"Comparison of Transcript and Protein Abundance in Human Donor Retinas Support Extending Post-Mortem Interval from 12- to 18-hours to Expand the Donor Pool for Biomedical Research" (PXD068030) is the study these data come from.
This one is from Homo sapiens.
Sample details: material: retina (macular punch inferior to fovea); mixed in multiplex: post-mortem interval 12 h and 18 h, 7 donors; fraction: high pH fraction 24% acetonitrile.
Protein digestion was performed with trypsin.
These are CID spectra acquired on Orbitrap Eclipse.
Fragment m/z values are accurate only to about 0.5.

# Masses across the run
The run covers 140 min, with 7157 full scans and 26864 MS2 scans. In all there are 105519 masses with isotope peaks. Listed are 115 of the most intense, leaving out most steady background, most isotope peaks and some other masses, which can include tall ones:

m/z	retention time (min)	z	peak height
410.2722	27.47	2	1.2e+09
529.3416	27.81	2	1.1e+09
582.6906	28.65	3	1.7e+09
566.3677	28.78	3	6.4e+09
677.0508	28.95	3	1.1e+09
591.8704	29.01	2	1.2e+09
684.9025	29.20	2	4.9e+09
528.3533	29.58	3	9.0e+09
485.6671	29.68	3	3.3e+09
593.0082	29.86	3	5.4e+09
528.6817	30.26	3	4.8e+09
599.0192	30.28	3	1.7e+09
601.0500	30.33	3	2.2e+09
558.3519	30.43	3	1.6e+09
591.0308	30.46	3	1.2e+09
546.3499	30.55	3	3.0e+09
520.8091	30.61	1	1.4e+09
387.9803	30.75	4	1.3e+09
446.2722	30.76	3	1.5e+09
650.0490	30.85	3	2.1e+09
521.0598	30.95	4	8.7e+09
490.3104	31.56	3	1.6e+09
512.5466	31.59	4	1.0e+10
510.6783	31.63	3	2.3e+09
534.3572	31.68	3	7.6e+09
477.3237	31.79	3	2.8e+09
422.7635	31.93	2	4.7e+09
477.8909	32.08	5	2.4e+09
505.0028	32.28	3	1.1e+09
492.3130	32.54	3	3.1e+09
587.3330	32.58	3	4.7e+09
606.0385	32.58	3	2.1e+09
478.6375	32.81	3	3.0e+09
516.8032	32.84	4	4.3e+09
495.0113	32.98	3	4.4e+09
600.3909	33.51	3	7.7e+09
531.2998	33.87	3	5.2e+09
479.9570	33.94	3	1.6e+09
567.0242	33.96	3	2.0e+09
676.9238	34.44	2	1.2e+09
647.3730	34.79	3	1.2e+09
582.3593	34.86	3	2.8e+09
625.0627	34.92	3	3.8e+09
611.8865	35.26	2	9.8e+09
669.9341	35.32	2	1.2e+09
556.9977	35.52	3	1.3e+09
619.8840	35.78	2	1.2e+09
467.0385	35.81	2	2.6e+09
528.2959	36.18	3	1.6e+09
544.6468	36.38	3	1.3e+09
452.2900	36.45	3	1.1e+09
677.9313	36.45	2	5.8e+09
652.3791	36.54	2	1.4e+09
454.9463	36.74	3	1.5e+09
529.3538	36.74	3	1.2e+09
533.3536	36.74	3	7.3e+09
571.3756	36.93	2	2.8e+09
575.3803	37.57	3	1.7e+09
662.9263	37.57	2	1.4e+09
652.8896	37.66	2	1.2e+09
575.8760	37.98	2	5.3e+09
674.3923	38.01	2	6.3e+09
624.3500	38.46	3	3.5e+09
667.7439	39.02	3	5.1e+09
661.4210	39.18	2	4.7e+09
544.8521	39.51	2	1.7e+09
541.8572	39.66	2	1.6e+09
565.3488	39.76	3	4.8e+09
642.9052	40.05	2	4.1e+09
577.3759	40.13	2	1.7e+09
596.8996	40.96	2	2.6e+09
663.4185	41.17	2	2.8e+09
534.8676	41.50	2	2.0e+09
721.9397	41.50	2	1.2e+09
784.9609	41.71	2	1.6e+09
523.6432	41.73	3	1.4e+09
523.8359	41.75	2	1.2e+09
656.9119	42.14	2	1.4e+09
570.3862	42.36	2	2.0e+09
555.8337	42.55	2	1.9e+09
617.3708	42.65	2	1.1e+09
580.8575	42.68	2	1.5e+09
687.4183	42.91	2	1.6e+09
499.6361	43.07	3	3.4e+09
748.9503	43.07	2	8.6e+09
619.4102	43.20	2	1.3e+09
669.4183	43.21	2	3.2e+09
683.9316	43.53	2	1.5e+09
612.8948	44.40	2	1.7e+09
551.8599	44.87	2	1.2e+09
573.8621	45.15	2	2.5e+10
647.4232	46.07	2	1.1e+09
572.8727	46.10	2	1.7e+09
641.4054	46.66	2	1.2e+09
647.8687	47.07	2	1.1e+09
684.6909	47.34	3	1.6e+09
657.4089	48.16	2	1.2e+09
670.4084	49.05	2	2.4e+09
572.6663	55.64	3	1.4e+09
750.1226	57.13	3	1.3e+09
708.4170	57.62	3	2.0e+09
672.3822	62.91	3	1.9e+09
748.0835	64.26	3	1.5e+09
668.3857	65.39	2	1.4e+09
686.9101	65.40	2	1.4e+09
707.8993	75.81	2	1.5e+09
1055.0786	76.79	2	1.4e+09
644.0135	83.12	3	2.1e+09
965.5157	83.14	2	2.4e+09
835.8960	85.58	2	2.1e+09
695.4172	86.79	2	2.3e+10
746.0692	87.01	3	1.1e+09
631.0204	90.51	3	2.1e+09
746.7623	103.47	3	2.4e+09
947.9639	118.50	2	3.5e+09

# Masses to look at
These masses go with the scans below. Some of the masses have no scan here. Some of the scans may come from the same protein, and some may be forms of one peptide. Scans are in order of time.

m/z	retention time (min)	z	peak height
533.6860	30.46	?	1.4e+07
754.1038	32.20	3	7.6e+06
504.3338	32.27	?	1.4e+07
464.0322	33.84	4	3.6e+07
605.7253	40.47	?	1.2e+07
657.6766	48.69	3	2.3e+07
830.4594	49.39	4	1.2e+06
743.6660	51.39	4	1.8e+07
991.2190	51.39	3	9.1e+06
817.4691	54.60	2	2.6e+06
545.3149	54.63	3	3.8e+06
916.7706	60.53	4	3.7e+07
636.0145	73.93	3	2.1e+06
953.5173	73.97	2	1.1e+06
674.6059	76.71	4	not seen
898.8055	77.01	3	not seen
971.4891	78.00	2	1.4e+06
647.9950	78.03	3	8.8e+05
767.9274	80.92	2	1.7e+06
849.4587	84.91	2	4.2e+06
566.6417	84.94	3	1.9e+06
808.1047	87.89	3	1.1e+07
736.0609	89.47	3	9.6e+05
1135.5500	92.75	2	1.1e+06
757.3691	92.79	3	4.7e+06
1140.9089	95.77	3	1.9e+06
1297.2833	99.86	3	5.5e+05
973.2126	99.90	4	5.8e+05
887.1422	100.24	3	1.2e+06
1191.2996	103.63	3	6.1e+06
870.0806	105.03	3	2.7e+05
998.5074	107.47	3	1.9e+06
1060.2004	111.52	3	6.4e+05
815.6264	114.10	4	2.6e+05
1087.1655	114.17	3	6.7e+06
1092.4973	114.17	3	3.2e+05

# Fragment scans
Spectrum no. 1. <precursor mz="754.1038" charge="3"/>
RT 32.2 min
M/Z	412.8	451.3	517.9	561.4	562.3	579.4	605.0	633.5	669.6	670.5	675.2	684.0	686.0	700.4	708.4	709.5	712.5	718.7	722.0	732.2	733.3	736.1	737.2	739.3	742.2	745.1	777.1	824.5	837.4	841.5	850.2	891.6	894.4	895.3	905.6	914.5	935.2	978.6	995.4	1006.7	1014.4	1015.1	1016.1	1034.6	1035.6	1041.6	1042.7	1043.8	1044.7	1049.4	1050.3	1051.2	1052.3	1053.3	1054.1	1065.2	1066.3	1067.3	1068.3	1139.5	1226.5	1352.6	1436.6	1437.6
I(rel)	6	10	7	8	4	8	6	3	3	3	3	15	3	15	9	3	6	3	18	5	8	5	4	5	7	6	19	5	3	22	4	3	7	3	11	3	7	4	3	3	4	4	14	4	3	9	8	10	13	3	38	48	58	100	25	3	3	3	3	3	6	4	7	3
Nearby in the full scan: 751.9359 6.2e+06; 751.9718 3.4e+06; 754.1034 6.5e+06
Fragment ions: 451.3 y1, 579.4 y2, 708.4 y3, 837.4 y4, 894.4 y5, 995.4 y6, 1052.3 y7, 1139.5 y8, 1226.5 y9, 1436.6 y11, 935.2 y12++, 824.5 b2, 412.8 b2++, 1034.6 b4, 633.5 b7++, 684.0 b8++, 712.5 b9++, 777.1 b10++, 841.5 b11++, 905.6 b12++, 709.5 y3 iso1, 895.3 y5 iso1, 1035.6 b4 iso1, 1437.6 y11 iso1
Top candidate: [TMTpro]-SK[TMTpro]PLSSGTGEEQK[TMTpro] (confidence 99%)
From: Protein bassoon (BSN, Q9UPA5)

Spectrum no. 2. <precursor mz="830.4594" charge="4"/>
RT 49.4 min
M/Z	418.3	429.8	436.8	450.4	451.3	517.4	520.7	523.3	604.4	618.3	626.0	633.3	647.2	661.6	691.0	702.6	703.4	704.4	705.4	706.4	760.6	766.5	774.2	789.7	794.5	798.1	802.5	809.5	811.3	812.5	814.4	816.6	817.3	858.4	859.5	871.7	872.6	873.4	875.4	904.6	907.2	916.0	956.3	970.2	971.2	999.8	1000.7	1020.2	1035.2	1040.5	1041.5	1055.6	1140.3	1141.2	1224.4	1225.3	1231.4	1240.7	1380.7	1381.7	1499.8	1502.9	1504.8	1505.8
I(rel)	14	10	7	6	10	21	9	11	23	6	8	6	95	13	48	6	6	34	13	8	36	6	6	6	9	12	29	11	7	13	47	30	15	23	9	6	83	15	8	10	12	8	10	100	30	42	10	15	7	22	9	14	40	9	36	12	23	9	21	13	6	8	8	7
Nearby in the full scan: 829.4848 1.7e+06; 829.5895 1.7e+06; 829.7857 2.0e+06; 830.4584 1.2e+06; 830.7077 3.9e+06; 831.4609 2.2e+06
Fragment ions: 647.2 y7, 858.4 y10, 429.8 y10++, 1380.7 y16, 691.0 y16++, 907.2 y17++, 999.8 y19++, 1035.2 y20++, 1140.3 y22++, 760.6 y22+++, 1224.4 y24++, 816.6 y24+++, 633.3 b4, 436.8 b7++, 1040.5 b9, 626.0 b11++, 661.6 b12++, 970.2 b15++, 1231.4 b21++, 704.4 b5 or y8, 872.6 b7 or y26+++, 859.5 y10 iso1, 1041.5 b9 iso1, 1381.7 y16 iso1
Top candidate: [TMTpro]-EAAGAPAPAPLAGQK[TMTpro]PPADAAPGGGSGALSR (confidence 90%)
From: Protein bassoon (BSN, Q9UPA5)

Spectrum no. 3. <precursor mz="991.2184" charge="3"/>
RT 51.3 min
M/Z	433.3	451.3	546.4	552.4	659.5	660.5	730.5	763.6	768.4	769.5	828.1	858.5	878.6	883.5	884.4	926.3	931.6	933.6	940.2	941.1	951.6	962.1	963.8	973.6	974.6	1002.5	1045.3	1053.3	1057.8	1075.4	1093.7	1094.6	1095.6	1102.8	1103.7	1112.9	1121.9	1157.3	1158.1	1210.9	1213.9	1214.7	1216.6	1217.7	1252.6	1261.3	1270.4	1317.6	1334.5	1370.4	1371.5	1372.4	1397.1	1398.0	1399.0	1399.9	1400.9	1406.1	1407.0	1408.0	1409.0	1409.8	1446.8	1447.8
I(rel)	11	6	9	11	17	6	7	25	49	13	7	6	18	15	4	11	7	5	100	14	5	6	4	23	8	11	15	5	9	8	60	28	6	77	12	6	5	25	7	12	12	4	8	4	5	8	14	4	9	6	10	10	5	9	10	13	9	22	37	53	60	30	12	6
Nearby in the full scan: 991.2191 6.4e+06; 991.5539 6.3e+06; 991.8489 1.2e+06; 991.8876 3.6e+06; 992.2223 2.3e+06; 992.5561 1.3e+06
Fragment ions: 451.3 y1, 552.4 y2, 768.4 y4, 883.5 y5, 1093.7 y7, 763.6 y8++, 828.1 y9++, 878.6 y10++, 1057.8 y13++, 1157.3 y15++, 1213.9 y16++, 1270.4 y17++, 433.3 b1, 546.4 b2, 730.5 b4, 858.5 b5, 973.6 b6, 1216.6 b8, 1317.6 b9, 1446.8 b10, 940.2 b11++, 1045.3 b13++, 1102.8 b14++, 1210.9 b16++, 659.5 b3 or b9++, 1261.3 b17++ or y17-H2O++, 769.5 y4 iso1, 884.4 y5 iso1, 974.6 b6 iso1, 1094.6 y7 iso1, 1217.7 b8 iso1, 1447.8 b10 iso1
Top candidate: [TMTpro]-QLIAQDNETEK[TMTpro]PIDSETK[TMTpro] (confidence 99%)
From: Excitatory amino acid transporter 1 (SLC1A3, P43003)

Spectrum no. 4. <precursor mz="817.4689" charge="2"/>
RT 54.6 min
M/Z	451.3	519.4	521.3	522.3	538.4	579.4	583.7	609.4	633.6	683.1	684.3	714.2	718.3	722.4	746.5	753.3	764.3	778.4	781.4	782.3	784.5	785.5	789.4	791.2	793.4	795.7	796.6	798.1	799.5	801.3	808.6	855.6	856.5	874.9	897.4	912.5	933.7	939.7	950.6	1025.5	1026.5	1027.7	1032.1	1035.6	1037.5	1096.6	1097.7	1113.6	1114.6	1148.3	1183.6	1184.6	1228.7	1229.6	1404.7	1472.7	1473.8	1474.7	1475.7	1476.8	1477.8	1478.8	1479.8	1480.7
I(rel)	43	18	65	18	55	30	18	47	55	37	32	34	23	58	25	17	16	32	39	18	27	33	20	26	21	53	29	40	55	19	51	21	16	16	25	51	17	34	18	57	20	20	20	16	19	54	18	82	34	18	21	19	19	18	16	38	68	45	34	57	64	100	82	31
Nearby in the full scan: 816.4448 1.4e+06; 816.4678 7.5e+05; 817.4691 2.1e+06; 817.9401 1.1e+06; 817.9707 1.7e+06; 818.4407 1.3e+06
Fragment ions: 451.3 y1, 538.4 y2, 609.4 y3, 722.4 y4, 950.6 y6, 1113.6 y7, 1228.7 y8, 521.3 b2, 912.5 b5, 1025.5 b6, 1096.6 b7, 1183.6 b8, 808.6 precursor-H2O++, 522.3 b2 iso1, 1026.5 b6 iso1, 1097.7 b7 iso1, 1114.6 y7 iso1, 1184.6 b8 iso1, 1229.6 y8 iso1
Top candidate: [TMTpro]-TDYEVLASK[TMTpro] (confidence 99%)
From: Diacylglycerol kinase epsilon (DGKE, P52429)

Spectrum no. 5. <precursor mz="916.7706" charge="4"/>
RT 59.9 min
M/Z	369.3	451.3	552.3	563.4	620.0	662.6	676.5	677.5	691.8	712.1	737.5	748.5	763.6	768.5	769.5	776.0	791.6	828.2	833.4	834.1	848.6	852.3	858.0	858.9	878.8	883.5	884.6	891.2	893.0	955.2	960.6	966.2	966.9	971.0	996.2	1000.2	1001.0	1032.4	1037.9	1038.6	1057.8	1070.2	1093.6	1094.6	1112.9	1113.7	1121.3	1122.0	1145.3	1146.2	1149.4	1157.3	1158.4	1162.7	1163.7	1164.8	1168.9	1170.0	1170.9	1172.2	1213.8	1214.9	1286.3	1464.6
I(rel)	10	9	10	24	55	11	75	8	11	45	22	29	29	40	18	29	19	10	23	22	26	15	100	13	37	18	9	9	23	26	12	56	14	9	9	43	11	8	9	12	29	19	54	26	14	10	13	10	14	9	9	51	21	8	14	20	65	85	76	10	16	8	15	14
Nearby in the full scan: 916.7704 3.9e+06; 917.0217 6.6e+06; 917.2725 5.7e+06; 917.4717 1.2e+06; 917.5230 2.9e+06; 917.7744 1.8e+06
Relative to scan 3, the neutral mass is about 692.42 Da heavier. Shared peaks include that scan's y5, y7, y8++, y9++, y10++, y13++, y15++ and y16++. Shifted by that mass, divided by the ion's charge: that scan's b11++ to 1286.3 (b14++ here).
Fragment ions: 451.3 y1, 552.3 y2, 768.5 y4, 883.5 y5, 1093.6 y7, 763.6 y8++, 828.2 y9++, 878.8 y10++, 1000.2 y12++, 1057.8 y13++, 1122.0 y14++, 1157.3 y15++, 1213.8 y16++, 1464.6 y20++, 737.5 b1, 369.3 b1++, 563.4 b4++, 620.0 b5++, 676.5 b6++, 712.1 b7++, 776.0 b8++, 833.4 b9++, 955.2 b11++, 1070.2 b13++, 1286.3 b14++, 858.0 b14+++, 966.2 b17+++, 1032.4 b19-H2O+++, 769.5 y4 iso1, 884.6 y5 iso1, 1094.6 y7 iso1
Top candidate: [TMTpro]-K[TMTpro]PYQLIAQDNETEK[TMTpro]PIDSETK[TMTpro] (confidence 99%)
From: Excitatory amino acid transporter 1 (SLC1A3, P43003)

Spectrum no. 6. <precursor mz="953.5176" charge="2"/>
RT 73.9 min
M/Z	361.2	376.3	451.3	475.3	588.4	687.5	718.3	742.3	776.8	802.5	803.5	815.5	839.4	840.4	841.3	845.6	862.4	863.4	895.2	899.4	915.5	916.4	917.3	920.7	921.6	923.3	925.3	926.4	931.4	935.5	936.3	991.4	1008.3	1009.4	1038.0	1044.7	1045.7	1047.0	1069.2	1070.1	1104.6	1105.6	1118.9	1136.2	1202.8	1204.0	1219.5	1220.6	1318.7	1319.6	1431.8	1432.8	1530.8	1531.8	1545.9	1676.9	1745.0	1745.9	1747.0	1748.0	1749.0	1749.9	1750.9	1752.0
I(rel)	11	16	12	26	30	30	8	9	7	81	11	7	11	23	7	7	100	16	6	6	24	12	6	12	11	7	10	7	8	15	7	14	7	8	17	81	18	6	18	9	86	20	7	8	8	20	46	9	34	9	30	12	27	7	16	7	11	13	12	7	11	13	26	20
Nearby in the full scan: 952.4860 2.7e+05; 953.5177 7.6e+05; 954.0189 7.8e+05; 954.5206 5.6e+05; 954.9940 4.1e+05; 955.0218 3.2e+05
Fragment ions: 361.2 y3, 862.4 y8, 991.4 y9, 1104.6 y10, 1219.5 y11, 1318.7 y12, 1431.8 y13, 1530.8 y14, 376.3 b1, 475.3 b2, 588.4 b3, 687.5 b4, 802.5 b5, 915.5 b6, 1044.7 b7, 1545.9 b12, 803.5 b5 iso1, 863.4 y8 iso1, 916.4 b6 iso1, 1045.7 b7 iso1, 1105.6 y10 iso1, 1220.6 y11 iso1, 1319.6 y12 iso1, 1432.8 y13 iso1, 1531.8 y14 iso1
Top candidate: [TMTpro]-AVLVDLEPGTMDSVR (confidence 99%)
From: Tubulin beta-4B chain (TUBB4B, P68371) (or a close relative)

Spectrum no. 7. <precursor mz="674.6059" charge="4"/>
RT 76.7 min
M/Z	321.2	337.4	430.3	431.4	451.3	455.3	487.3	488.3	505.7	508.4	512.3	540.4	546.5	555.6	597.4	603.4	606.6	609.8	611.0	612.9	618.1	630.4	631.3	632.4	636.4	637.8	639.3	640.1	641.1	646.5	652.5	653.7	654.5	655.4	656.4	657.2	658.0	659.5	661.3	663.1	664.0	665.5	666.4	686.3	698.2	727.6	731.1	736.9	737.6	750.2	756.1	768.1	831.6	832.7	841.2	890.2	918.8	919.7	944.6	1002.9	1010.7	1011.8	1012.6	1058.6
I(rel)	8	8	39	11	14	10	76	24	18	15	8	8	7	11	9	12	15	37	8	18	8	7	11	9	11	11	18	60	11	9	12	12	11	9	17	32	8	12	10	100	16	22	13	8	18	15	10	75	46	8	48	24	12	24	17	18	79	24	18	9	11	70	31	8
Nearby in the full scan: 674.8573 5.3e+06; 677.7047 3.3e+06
Fragment ions: 430.3 y4, 487.3 y5, 337.4 y6++, 637.8 y11++, 686.3 y12++, 606.6 b5++, 663.1 b6++, 768.1 b8++, 832.7 b9++, 890.2 b10++, 918.8 b11++, 1011.8 b12++, 431.4 y4 iso1, 488.3 y5 iso1
Top candidate: [TMTpro]-DK[TMTpro]EETLPLEDGWWGPGTR picked at isotope +1 (confidence 99%)
From: Epoxide hydrolase 1 (EPHX1, P07099)

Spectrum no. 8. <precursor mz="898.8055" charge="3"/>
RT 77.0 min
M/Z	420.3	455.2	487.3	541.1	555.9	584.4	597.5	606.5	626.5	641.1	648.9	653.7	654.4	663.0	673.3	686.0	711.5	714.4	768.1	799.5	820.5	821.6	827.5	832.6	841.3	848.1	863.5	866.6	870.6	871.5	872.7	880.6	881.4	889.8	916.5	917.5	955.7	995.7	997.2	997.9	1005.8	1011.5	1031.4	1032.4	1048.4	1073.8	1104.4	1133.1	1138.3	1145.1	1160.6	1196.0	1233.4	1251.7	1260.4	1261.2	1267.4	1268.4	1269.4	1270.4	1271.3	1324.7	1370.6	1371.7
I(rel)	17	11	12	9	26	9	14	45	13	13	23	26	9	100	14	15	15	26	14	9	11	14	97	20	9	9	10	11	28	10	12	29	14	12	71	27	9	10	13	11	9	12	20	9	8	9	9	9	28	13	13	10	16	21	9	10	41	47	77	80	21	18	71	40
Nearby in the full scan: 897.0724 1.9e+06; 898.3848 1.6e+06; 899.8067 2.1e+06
Fragment ions: 487.3 y5, 673.3 y6, 916.5 y8, 1031.4 y9, 1160.6 y10, 1370.6 y12, 686.0 y12++, 1138.3 y17++, 420.3 b1, 555.9 b4++, 606.5 b5++, 1324.7 b6, 663.0 b6++, 711.5 b7++, 768.1 b8++, 832.6 b9++, 1011.5 b12++, 1133.1 b14++, 1251.7 b17-H2O++, 917.5 y8 iso1, 1032.4 y9 iso1, 1371.7 y12 iso1
Top candidate: [TMTpro]-DK[TMTpro]EETLPLEDGWWGPGTR (confidence 99%)
From: Epoxide hydrolase 1 (EPHX1, P07099)

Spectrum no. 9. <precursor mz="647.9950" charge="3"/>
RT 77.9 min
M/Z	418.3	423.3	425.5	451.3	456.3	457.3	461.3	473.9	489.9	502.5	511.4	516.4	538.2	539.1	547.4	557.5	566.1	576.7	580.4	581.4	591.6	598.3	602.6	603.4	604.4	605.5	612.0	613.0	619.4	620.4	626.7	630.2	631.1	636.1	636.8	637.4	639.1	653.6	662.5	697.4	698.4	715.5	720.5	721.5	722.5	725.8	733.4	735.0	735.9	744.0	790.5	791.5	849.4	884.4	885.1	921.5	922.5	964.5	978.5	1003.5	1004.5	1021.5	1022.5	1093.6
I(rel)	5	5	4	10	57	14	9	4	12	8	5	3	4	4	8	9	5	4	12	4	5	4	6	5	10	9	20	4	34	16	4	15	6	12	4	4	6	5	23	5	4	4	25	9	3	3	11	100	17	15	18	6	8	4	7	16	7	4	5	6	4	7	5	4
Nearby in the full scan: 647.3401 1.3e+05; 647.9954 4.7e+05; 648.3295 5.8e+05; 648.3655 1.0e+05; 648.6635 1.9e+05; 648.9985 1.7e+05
Fragment ions: 456.3 y4, 619.4 y5, 720.5 y6, 964.5 y8, 1021.5 y9, 511.4 y9++, 418.3 b1, 604.4 b2, 733.4 b3, 790.5 b4, 921.5 b5, 461.3 b5++, 978.5 b6, 489.9 b6++, 1093.6 b7, 547.4 b7++, 612.0 b8++, 662.5 b9++, 744.0 b10++, 884.4 b13++, 1003.5 y9-H2O, 502.5 y9-H2O++, 735.0 b10-H2O++, 457.3 y4 iso1, 620.4 y5 iso1, 721.5 y6 iso1, 791.5 b4 iso1, 922.5 b5 iso1, 1022.5 y9 iso1
Top candidate: [TMTpro]-LWEGMGDETYPLAR (confidence 99%)
From: Diacylglycerol kinase epsilon (DGKE, P52429)

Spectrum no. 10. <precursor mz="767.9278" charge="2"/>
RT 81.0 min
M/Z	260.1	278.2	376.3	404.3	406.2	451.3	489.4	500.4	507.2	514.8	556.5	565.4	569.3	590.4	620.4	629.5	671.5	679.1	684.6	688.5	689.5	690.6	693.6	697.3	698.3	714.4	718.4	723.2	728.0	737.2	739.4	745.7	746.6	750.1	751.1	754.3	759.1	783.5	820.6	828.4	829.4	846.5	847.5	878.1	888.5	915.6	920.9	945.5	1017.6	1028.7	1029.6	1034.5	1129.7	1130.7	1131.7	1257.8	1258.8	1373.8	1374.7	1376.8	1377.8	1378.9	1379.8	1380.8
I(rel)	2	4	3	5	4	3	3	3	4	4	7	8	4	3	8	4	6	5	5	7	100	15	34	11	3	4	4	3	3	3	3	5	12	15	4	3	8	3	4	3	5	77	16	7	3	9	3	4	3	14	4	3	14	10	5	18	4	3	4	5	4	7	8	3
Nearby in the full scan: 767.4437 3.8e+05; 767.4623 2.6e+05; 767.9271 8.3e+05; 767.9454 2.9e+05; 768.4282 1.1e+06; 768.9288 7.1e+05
Fragment ions: 278.2 y2, 406.2 y3, 507.2 y4, 620.4 y5, 846.5 y7, 945.5 y8, 376.3 b1, 489.4 b2, 590.4 b3, 689.5 b4, 915.6 b6, 1028.7 b7, 1129.7 b8, 1257.8 b9, 260.1 y2-H2O, 828.4 y7-H2O, 829.4 y7-NH3, 671.5 b4-H2O, 759.1 precursor-H2O++, 690.6 b4 iso1, 847.5 y7 iso1, 1029.6 b7 iso1, 1130.7 b8 iso1, 1258.8 b9 iso1
Top candidate: [TMTpro]-ALTVPELTQQM (confidence 99%)
From: Tubulin beta-4B chain (TUBB4B, P68371) (or a close relative)

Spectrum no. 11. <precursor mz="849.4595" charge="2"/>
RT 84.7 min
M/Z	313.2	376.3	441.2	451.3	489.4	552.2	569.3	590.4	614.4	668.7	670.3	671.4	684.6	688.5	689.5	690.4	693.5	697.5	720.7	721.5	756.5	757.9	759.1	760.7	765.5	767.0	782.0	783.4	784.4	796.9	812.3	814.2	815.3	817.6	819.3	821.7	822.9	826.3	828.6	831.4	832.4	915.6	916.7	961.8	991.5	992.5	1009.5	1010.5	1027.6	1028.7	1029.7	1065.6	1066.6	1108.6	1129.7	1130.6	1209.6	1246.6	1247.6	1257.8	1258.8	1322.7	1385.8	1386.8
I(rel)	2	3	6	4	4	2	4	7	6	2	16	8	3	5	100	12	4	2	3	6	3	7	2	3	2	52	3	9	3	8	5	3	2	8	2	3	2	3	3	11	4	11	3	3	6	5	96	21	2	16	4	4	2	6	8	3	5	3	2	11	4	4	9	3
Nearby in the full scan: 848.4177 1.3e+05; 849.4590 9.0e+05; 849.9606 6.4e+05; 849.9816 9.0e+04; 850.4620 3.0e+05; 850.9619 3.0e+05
Relative to scan 10, this peptide measures about 163.06 Da heavier. The peaks in common include that scan's b1, b2, b3, b4, b6, b7, b8 and b9. Moved by the same mass: scan 10's y2 to 441.2 (y3 here), y3 to 569.3 (y4 here), y4 to 670.3 (y5 here), y5 to 783.4 (y6 here), y7 to 1009.5 (y8 here).
Fragment ions: 313.2 y2, 441.2 y3, 569.3 y4, 670.3 y5, 783.4 y6, 1009.5 y8, 1108.6 y9, 1209.6 y10, 1322.7 y11, 376.3 b1, 489.4 b2, 590.4 b3, 689.5 b4, 915.6 b6, 1028.7 b7, 1129.7 b8, 1257.8 b9, 1385.8 b10, 552.2 y4-NH3, 991.5 y8-H2O, 690.4 b4 iso1, 784.4 y6 iso1, 916.7 b6 iso1, 1010.5 y8 iso1, 1029.7 b7 iso1, 1130.6 b8 iso1, 1258.8 b9 iso1, 1386.8 b10 iso1
Top candidate: [TMTpro]-ALTVPELTQQM[Oxidation]F (confidence 99%)
From: Tubulin beta-4B chain (TUBB4B, P68371) (or a close relative)

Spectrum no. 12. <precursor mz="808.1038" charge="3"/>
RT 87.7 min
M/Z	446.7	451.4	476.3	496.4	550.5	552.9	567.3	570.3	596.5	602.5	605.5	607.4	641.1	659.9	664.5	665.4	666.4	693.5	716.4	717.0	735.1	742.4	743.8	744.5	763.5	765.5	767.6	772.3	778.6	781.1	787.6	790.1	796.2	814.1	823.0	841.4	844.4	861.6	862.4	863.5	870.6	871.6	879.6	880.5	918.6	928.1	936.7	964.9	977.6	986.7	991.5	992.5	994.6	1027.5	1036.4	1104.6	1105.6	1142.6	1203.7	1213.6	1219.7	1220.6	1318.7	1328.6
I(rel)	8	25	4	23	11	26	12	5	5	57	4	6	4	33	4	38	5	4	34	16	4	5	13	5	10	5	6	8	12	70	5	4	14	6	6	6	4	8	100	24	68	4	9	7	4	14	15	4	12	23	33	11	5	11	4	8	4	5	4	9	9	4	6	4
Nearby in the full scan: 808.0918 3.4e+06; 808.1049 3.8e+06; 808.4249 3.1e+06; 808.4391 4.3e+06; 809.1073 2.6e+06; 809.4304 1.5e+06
Against scan 6, this peptide measures about 516.27 Da heavier. The peaks in common include that scan's y8 and y11. Shifted by that mass: that scan's b4 to 1203.7 (b8 here).
Fragment ions: 476.3 y4, 607.4 y5, 765.5 y7, 862.4 y8, 1219.7 y11, 567.3 b2, 664.5 b3, 446.7 b5++, 1203.7 b8, 602.5 b8++, 781.1 b11++, 844.4 y8-H2O, 496.4 y9++ or b6++, 552.9 y10++ or b7++, 659.9 y12++ or b9++, 716.4 y13++ or b10++, 991.5 y9 or b6, 863.5 y8 iso1, 1220.6 y11 iso1
Top candidate: [TMTpro]-YVPR[Deamidated]AVLVDLEPGTMDSVR (confidence 75%)
From: Tubulin beta-4B chain (TUBB4B, P68371) (or a close relative), if the peptide is right

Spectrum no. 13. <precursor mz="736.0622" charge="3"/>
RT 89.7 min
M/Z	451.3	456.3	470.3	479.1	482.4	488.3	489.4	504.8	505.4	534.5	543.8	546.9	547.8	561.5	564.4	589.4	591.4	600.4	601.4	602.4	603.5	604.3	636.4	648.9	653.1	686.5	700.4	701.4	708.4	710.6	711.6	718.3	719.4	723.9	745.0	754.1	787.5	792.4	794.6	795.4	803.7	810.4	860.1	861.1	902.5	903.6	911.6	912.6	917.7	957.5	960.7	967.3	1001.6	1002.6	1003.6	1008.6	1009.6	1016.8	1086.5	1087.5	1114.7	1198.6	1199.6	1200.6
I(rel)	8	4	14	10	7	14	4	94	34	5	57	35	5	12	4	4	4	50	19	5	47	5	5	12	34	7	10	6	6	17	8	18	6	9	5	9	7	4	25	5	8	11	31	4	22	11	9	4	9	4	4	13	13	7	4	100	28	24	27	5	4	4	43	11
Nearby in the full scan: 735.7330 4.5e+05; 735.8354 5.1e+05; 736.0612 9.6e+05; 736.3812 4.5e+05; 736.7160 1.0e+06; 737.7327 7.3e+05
Fragment ions: 488.3 y4, 700.4 y6, 787.5 y7, 902.5 y8, 1001.6 y9, 1114.7 y10, 686.5 y13++, 482.4 b6++, 546.9 b7++, 603.5 b8++, 653.1 b9++, 710.6 b10++, 754.1 b11++, 803.7 b12++, 860.1 b13++, 917.7 b14++, 967.3 b15++, 1016.8 b16++, 470.3 y4-H2O, 648.9 y12-H2O++, 794.6 b12-H2O++, 489.4 y4 iso1, 903.6 y8 iso1, 1002.6 y9 iso1
Top candidate: [TMTpro]-HYTEGAELVDSVLDVVR (confidence 99%)
From: Tubulin beta-4B chain (TUBB4B, P68371) (or a close relative)

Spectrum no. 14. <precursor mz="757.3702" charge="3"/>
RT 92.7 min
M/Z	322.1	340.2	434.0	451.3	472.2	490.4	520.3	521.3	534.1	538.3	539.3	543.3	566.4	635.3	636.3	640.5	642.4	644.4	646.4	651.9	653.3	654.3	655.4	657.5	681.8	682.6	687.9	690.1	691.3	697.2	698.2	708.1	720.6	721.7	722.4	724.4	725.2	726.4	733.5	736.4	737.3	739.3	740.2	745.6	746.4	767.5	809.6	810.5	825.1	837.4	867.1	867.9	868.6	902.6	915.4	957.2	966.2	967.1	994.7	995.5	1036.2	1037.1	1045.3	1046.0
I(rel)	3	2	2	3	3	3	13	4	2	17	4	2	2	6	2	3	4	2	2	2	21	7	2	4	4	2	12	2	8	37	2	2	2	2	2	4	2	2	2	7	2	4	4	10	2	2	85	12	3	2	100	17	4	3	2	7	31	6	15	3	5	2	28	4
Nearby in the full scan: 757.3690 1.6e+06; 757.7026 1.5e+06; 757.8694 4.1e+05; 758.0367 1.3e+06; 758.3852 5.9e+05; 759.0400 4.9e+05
Fragment ions: 538.3 y5, 653.3 y6, 767.5 b3, 724.4 b9++, 809.6 b11++, 867.1 b12++, 966.2 b14++, 994.7 b15++, 1045.3 b16++, 322.1 y3-H2O, 520.3 y5-H2O, 635.3 y6-H2O, 739.3 a3, 521.3 y5-H2O iso1, 539.3 y5 iso1, 636.3 y6-H2O iso1, 654.3 y6 iso1
Top candidate: [TMTpro]-FWEVISDEHGIDPTGTY (confidence 99%)
From: Tubulin beta-4B chain (TUBB4B, P68371) (or a close relative)

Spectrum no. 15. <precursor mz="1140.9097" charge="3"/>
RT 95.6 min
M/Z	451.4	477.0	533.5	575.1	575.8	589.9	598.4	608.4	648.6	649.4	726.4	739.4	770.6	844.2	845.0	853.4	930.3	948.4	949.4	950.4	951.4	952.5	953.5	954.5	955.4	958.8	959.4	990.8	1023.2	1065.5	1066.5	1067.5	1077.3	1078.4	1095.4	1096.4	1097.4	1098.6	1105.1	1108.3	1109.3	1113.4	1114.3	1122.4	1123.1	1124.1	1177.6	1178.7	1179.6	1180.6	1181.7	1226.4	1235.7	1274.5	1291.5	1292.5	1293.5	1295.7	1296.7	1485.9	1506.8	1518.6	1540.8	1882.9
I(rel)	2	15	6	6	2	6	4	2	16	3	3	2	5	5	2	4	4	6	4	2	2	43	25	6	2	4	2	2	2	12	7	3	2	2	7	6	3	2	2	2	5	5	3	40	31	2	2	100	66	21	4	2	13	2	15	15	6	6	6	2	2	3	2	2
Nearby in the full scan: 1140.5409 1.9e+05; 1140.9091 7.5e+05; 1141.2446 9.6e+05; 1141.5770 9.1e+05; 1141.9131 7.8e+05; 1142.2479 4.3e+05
Fragment ions: 451.4 y1, 598.4 y2, 726.4 y3, 952.5 y5, 1295.7 y8, 648.6 y8++, 770.6 y10++, 1023.2 y15++, 1122.4 y17++, 608.4 b3, 739.4 b4, 853.4 b5, 1065.5 b7, 477.0 y5++ or b6++, 1178.7 b8 or y18++, 953.5 y5 iso1, 1066.5 b7 iso1
Top candidate: [TMTpro]-SSEMNVLIPTEGGDFN[Deamidated]EFPVPEQFK[TMTpro] (confidence 50%); [TMTpro]-SSEMN[Deamidated]VLIPTEGGDFNEFPVPEQFK[TMTpro] (confidence 10%); [TMTpro]-SSEMNVLIPTEGGDFNEFPVPEQ[Deamidated]FK[TMTpro] (confidence 10%)
From: Adenylyl cyclase-associated protein 1 (CAP1, Q01518), if the peptide is right

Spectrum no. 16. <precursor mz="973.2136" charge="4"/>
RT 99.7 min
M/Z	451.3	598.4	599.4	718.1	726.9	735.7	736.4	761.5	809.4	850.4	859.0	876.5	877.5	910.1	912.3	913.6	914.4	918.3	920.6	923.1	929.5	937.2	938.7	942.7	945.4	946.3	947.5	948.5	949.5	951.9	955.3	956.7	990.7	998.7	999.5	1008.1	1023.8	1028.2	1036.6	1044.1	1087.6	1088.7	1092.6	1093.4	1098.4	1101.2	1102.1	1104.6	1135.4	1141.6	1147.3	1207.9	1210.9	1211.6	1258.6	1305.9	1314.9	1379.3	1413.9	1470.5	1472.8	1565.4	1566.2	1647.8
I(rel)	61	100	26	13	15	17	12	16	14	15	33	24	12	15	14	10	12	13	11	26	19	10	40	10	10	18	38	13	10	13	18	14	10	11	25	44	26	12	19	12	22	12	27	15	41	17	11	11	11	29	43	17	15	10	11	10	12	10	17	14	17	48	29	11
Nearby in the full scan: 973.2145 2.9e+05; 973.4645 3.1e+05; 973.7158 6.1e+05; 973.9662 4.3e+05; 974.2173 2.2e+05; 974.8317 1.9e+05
Fragment ions: 451.3 y1, 598.4 y2, 761.5 y3, 876.5 y4, 947.5 y5, 910.1 y13++, 938.7 y14++, 1023.8 y16++, 1087.6 y17++, 1210.9 y19++, 1647.8 y27++, 1470.5 b13, 735.7 b13++, 859.0 b15++, 923.1 b16++, 951.9 b17++, 1008.1 b18++, 1036.6 b19++, 1101.2 b20++, 1207.9 b22++, 1314.9 b24++, 1379.3 b25++, 1565.4 b29++, 599.4 y2 iso1, 877.5 y4 iso1, 948.5 y5 iso1
Top candidate: HDSEQDNSDNNTIFVQGLGENVTIESVADYFK[TMTpro] (confidence 99%)
From: RNA-binding protein FUS (FUS, P35637)

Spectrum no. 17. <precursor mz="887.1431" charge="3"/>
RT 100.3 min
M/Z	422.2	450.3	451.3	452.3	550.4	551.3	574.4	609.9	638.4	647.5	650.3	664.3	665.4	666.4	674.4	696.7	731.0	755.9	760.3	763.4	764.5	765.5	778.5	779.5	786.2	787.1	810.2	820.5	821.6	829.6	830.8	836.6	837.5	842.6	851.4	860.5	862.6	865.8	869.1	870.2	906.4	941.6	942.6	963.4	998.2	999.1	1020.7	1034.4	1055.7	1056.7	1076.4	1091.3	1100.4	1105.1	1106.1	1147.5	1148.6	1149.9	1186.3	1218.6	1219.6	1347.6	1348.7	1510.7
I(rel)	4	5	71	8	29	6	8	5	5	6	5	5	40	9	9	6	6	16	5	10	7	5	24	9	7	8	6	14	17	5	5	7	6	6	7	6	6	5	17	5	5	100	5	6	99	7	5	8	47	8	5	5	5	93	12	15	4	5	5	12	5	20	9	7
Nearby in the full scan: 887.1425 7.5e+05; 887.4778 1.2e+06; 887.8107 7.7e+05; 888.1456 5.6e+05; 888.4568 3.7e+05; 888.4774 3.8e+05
Fragment ions: 451.3 y1, 550.4 y2, 665.4 y3, 778.5 y4, 1020.7 y6, 650.3 b3, 906.4 b5, 1034.4 b6, 1147.5 b7, 574.4 b7++, 1218.6 b8, 609.9 b8++, 1347.6 b9, 674.4 b9++, 1510.7 b10, 755.9 b10++, 820.5 b11++, 998.2 b14++, 1055.7 b15++, 1105.1 b16++, 647.5 y3-H2O, 760.3 b4-H2O, 941.6 y13++ or b13++, 452.3 y1 iso1, 551.3 y2 iso1, 666.4 y3 iso1, 779.5 y4 iso1, 1148.6 b7 iso1, 1219.6 b8 iso1, 1348.7 b9 iso1
Top candidate: [TMTpro]-DVMQQQLAEYQ[Deamidated]ELLDVK[TMTpro] (confidence 99%)
From: Lamin-B2 (LMNB2, Q03252)

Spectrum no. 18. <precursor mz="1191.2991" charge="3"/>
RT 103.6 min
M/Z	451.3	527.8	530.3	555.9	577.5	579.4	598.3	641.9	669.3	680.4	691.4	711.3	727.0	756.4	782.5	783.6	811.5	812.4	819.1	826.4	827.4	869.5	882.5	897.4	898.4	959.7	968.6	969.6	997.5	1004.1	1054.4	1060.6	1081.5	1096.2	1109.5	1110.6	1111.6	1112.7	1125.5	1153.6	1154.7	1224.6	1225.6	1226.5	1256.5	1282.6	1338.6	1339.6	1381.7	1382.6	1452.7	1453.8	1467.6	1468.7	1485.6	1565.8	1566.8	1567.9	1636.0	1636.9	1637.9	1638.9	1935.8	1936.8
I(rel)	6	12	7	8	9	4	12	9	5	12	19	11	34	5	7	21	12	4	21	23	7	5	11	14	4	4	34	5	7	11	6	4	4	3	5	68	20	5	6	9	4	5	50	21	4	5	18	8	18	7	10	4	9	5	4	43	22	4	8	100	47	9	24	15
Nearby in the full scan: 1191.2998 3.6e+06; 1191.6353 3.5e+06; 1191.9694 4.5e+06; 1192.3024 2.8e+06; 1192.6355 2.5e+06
Fragment ions: 451.3 y1, 579.4 y2, 680.4 y3, 811.5 y4, 882.5 y5, 1110.6 y7, 555.9 y7++, 1225.6 y8, 1338.6 y9, 1467.6 y10, 1935.8 y14, 968.6 y14++, 1004.1 y15++, 1060.6 y16++, 1096.2 y17++, 530.3 b3, 756.4 b5, 869.5 b6, 997.5 b7, 1054.4 b8, 527.8 b8++, 1153.6 b9, 577.5 b9++, 1282.6 b10, 641.9 b10++, 1381.7 b11, 691.4 b11++, 1452.7 b12, 727.0 b12++, 1565.8 b13, 783.6 b13++, 1636.9 b14, 819.1 b14++, 959.7 y14-H2O++, 812.4 y4 iso1, 1111.6 y7 iso1, 1154.7 b9 iso1, 1226.5 y8 iso1, 1339.6 y9 iso1, 1382.6 b11 iso1, 1453.8 b12 iso1, 1468.7 y10 iso1, 1566.8 b13 iso1, 1637.9 b14 iso1, 1936.8 y14 iso1
Top candidate: [TMTpro]-GPAPELQGVEVALAPEELELDPMAMTQK[TMTpro] (confidence 99%)
From: Splicing factor 3B subunit 2 (SF3B2, Q13435)

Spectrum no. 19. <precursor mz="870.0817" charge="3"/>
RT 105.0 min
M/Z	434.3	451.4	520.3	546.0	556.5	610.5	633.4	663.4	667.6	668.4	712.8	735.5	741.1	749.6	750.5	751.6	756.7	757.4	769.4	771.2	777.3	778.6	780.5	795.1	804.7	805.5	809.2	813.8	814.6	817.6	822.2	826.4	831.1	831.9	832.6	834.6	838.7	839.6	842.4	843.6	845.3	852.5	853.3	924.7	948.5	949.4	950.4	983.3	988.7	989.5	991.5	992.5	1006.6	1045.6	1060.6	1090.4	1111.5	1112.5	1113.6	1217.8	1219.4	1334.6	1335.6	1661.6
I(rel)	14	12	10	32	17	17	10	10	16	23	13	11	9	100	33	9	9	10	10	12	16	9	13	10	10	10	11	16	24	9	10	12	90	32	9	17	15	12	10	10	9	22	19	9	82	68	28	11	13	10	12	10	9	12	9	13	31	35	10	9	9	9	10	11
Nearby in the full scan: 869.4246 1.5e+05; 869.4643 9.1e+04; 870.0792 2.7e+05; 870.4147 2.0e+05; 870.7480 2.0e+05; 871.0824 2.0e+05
Fragment ions: 520.3 y4, 633.4 y5, 780.5 y6, 948.5 y8, 1111.5 y9, 556.5 y9++, 434.3 b1, 777.3 b4, 991.5 b6, 1090.4 b7, 546.0 b7++, 1334.6 b9, 749.6 b10++, 831.1 b11++, 988.7 b14++, 1217.8 b18++
Top candidate: [TMTpro]-EPMDVDVEDYYPAFLDMVR (confidence 99%)
From: Paired amphipathic helix protein Sin3a (SIN3A, Q96ST3)

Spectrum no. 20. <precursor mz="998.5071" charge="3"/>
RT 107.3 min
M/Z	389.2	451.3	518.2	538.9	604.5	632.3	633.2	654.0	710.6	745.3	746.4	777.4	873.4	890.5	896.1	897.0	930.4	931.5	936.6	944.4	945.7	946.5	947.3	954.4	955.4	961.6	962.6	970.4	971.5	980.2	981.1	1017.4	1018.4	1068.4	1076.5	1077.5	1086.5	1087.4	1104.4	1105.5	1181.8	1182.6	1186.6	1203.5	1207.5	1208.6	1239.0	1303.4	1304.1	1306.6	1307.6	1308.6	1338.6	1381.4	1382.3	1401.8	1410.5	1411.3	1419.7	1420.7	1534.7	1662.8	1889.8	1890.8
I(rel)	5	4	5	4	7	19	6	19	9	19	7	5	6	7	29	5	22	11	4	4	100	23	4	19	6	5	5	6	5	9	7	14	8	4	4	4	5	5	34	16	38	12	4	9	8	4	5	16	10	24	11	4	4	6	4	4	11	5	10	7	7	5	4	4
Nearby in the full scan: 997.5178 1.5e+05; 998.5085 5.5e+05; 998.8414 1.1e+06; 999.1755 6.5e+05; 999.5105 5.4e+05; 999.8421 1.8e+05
Fragment ions: 389.2 y3, 518.2 y4, 632.3 y5, 745.3 y6, 873.4 y7, 930.4 y8, 1017.4 y9, 1104.4 y10, 1203.5 y11, 777.4 b4, 890.5 b5, 961.6 b6, 1076.5 b7, 1207.5 b8, 1306.6 b9, 654.0 b9++, 1419.7 b10, 710.6 b10++, 1534.7 b11, 1662.8 b12, 896.1 b13++, 1889.8 b14, 945.7 b14++, 1181.8 b19++, 1303.4 b21++, 1410.5 b23++, 1086.5 y10-H2O, 936.6 b14-H2O++, 980.2 b15-H2O++, 633.2 y5 iso1, 746.4 y6 iso1, 931.5 y8 iso1, 1018.4 y9 iso1, 1105.5 y10 iso1, 1208.6 b8 iso1, 1307.6 b9 iso1, 1420.7 b10 iso1, 1890.8 b14 iso1
Top candidate: [TMTpro]-TLEEIADMVLDQQVSSGQLNEDVR (confidence 99%)
From: Sodium-driven chloride bicarbonate exchanger (SLC4A10, Q6U841)

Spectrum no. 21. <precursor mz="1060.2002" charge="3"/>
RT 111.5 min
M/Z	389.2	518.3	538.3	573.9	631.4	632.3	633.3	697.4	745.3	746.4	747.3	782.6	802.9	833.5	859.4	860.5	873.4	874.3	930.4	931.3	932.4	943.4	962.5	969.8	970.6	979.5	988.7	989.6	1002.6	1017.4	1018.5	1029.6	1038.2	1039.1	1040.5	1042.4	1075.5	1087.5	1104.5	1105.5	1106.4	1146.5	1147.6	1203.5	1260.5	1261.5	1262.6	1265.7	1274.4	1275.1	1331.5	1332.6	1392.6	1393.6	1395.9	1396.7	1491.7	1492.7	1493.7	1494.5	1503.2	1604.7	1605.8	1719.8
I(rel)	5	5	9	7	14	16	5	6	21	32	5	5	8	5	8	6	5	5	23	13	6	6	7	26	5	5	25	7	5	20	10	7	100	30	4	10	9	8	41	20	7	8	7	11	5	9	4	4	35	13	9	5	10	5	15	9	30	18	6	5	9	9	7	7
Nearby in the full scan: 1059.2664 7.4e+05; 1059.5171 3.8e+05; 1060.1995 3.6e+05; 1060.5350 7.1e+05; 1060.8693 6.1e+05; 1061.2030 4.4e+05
Against scan 20, this peptide measures about 185.08 Da heavier. The peaks in common include scan 20's y4, y5, y6, y7, y8, y9, y10 and y11. Shifted by that mass: scan 20's b4 to 962.5 (b6 here), b5 to 1075.5 (b7 here), b6 to 1146.5 (b8 here), b7 to 1261.5 (b9 here), b8 to 1392.6 (b10 here).
Fragment ions: 389.2 y3, 518.3 y4, 632.3 y5, 745.3 y6, 873.4 y7, 930.4 y8, 1017.4 y9, 1104.5 y10, 1203.5 y11, 1331.5 y12, 833.5 b5, 962.5 b6, 1075.5 b7, 538.3 b7++, 1146.5 b8, 1261.5 b9, 631.4 b9++, 1392.6 b10, 1491.7 b11, 746.4 b11++, 1604.7 b12, 1719.8 b13, 988.7 b15++, 1038.2 b16++, 1274.4 b21++, 1395.9 b23++, 1503.2 b25++, 1087.5 y10-NH3, 979.5 b15-H2O++, 633.3 y5 iso1, 931.3 y8 iso1, 1018.5 y9 iso1, 1105.5 y10 iso1, 1262.6 b9 iso1, 1332.6 y12 iso1, 1393.6 b10 iso1, 1492.7 b11 iso1, 1605.8 b12 iso1
Top candidate: [TMTpro]-ANTLEEIADMVLDQQVSSGQLNEDVR (confidence 99%)
From: Sodium-driven chloride bicarbonate exchanger (SLC4A10, Q6U841)

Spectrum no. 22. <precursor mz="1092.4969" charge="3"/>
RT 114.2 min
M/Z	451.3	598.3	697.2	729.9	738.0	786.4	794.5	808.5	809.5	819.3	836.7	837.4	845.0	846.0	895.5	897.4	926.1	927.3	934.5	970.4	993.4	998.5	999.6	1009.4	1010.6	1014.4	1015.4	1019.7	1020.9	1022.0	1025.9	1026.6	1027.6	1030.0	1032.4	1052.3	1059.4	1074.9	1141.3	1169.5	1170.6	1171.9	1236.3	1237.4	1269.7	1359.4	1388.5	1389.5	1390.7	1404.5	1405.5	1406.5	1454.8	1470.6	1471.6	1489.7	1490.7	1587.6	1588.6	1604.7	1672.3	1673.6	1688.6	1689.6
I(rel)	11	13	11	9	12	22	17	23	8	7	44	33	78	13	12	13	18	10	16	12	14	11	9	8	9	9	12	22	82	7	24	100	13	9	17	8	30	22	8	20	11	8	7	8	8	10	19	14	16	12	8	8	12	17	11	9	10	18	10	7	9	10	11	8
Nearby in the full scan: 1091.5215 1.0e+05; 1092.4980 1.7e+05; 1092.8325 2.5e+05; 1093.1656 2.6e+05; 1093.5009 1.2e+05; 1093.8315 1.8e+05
Fragment ions: 897.4 y7, 1010.6 y8, 1359.4 y11, 998.5 b6, 836.7 b12++, 1390.7 b21++, 1454.8 b22++, 993.4 y8-NH3, 999.6 b6 iso1
Top candidate: [TMTpro]-AMFESQSEDELTPFDM[Oxidation]SIQC[Carbamidomethyl]IQSVY (confidence 55%)
From: X-ray repair cross-complementing protein 6 (XRCC6, P12956), if the peptide is right

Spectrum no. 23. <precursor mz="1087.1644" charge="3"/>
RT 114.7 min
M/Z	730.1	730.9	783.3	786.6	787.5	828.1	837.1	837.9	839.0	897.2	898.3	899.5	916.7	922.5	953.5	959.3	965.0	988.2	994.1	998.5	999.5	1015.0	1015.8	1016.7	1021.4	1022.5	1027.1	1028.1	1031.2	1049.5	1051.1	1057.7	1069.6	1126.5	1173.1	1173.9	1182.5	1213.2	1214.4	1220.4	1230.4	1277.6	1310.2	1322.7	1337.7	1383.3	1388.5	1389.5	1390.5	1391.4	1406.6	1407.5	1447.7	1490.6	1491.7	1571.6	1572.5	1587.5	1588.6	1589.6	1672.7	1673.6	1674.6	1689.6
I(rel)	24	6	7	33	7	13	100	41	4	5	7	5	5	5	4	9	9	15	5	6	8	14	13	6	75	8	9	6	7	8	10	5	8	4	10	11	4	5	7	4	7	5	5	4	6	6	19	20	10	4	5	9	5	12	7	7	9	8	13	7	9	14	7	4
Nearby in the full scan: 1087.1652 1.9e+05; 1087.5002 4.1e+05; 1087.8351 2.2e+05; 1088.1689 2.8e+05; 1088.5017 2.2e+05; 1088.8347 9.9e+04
Fragment ions: 1490.6 y12, 783.3 b4, 998.5 b6, 730.1 b10++, 786.6 b11++, 1672.7 b12, 837.1 b12++, 959.3 b14++, 828.1 b12-H2O++, 1173.1 b18-H2O++, 1491.7 y12 iso1
Top candidate: [TMTpro]-AMFESQSEDELTPFDMSIQC[Carbamidomethyl]IQSVY (confidence 90%)
From: X-ray repair cross-complementing protein 6 (XRCC6, P12956)

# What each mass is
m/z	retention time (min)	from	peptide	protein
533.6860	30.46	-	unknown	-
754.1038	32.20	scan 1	[TMTpro]-SK[TMTpro]PLSSGTGEEQK[TMTpro]	BSN
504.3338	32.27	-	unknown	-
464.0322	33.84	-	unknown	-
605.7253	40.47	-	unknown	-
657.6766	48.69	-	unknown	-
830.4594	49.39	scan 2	[TMTpro]-EAAGAPAPAPLAGQK[TMTpro]PPADAAPGGGSGALSR	BSN
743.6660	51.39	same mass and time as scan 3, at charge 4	[TMTpro]-QLIAQDNETEK[TMTpro]PIDSETK[TMTpro]	SLC1A3
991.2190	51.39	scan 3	[TMTpro]-QLIAQDNETEK[TMTpro]PIDSETK[TMTpro]	SLC1A3
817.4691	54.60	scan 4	[TMTpro]-TDYEVLASK[TMTpro]	DGKE
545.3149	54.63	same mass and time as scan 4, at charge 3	[TMTpro]-TDYEVLASK[TMTpro]	DGKE
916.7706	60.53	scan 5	[TMTpro]-K[TMTpro]PYQLIAQDNETEK[TMTpro]PIDSETK[TMTpro]	SLC1A3
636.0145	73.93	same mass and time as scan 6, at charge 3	[TMTpro]-AVLVDLEPGTMDSVR	TUBB4B (or a close relative)
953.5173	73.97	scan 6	[TMTpro]-AVLVDLEPGTMDSVR	TUBB4B (or a close relative)
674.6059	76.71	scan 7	[TMTpro]-DK[TMTpro]EETLPLEDGWWGPGTR picked at isotope +1	EPHX1
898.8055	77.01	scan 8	[TMTpro]-DK[TMTpro]EETLPLEDGWWGPGTR	EPHX1
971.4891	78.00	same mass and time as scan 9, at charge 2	[TMTpro]-LWEGMGDETYPLAR	DGKE
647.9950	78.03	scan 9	[TMTpro]-LWEGMGDETYPLAR	DGKE
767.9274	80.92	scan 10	[TMTpro]-ALTVPELTQQM	TUBB4B (or a close relative)
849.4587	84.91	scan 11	[TMTpro]-ALTVPELTQQM[Oxidation]F	TUBB4B (or a close relative)
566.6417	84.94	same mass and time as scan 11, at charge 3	[TMTpro]-ALTVPELTQQM[Oxidation]F	TUBB4B (or a close relative)
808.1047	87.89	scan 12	[TMTpro]-YVPR[Deamidated]AVLVDLEPGTMDSVR (uncertain)	TUBB4B (or a close relative), if the peptide is right
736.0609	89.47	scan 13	[TMTpro]-HYTEGAELVDSVLDVVR	TUBB4B (or a close relative)
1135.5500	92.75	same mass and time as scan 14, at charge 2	[TMTpro]-FWEVISDEHGIDPTGTY	TUBB4B (or a close relative)
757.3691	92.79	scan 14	[TMTpro]-FWEVISDEHGIDPTGTY	TUBB4B (or a close relative)
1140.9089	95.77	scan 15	[TMTpro]-SSEMNVLIPTEGGDFN[Deamidated]EFPVPEQFK[TMTpro] (uncertain)	CAP1, if the peptide is right
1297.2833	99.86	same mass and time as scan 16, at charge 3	HDSEQDNSDNNTIFVQGLGENVTIESVADYFK[TMTpro]	FUS
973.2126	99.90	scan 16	HDSEQDNSDNNTIFVQGLGENVTIESVADYFK[TMTpro]	FUS
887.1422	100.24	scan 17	[TMTpro]-DVMQQQLAEYQ[Deamidated]ELLDVK[TMTpro]	LMNB2
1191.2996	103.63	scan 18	[TMTpro]-GPAPELQGVEVALAPEELELDPMAMTQK[TMTpro]	SF3B2
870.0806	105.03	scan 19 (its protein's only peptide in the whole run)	[TMTpro]-EPMDVDVEDYYPAFLDMVR	SIN3A (rests on one peptide)
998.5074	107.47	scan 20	[TMTpro]-TLEEIADMVLDQQVSSGQLNEDVR	SLC4A10
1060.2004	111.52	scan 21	[TMTpro]-ANTLEEIADMVLDQQVSSGQLNEDVR	SLC4A10
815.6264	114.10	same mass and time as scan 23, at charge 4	[TMTpro]-AMFESQSEDELTPFDMSIQC[Carbamidomethyl]IQSVY	XRCC6
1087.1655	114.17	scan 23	[TMTpro]-AMFESQSEDELTPFDMSIQC[Carbamidomethyl]IQSVY	XRCC6
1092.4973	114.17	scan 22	[TMTpro]-AMFESQSEDELTPFDM[Oxidation]SIQC[Carbamidomethyl]IQSVY (uncertain)	XRCC6, if the peptide is right

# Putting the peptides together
- Scans 1 and 2: 2 peptides of Protein bassoon (BSN, Q9UPA5). These scans cover residues 746-758 and 2321-2351 of its 3926 residues.
- Scans 3 and 5: 2 peptides of Excitatory amino acid transporter 1 (SLC1A3, P43003). These scans cover residues 521-541 of its 542 residues.
- Scans 4 and 9: 2 peptides of Diacylglycerol kinase epsilon (DGKE, P52429). These scans cover residues 204-212 and 458-471 of its 567 residues.
- Scans 6, 10, 11, 13 and 14: 5 peptides of Tubulin beta-4B chain (TUBB4B, P68371). These scans cover residues 20-36, 63-77, 105-121 and 283-294 of its 445 residues. Each could also come from a close relative. Scan 12 may belong here too.
- Scans 20 and 21: 2 peptides of Sodium-driven chloride bicarbonate exchanger (SLC4A10, Q6U841). These scans cover residues 185-210 of its 1118 residues.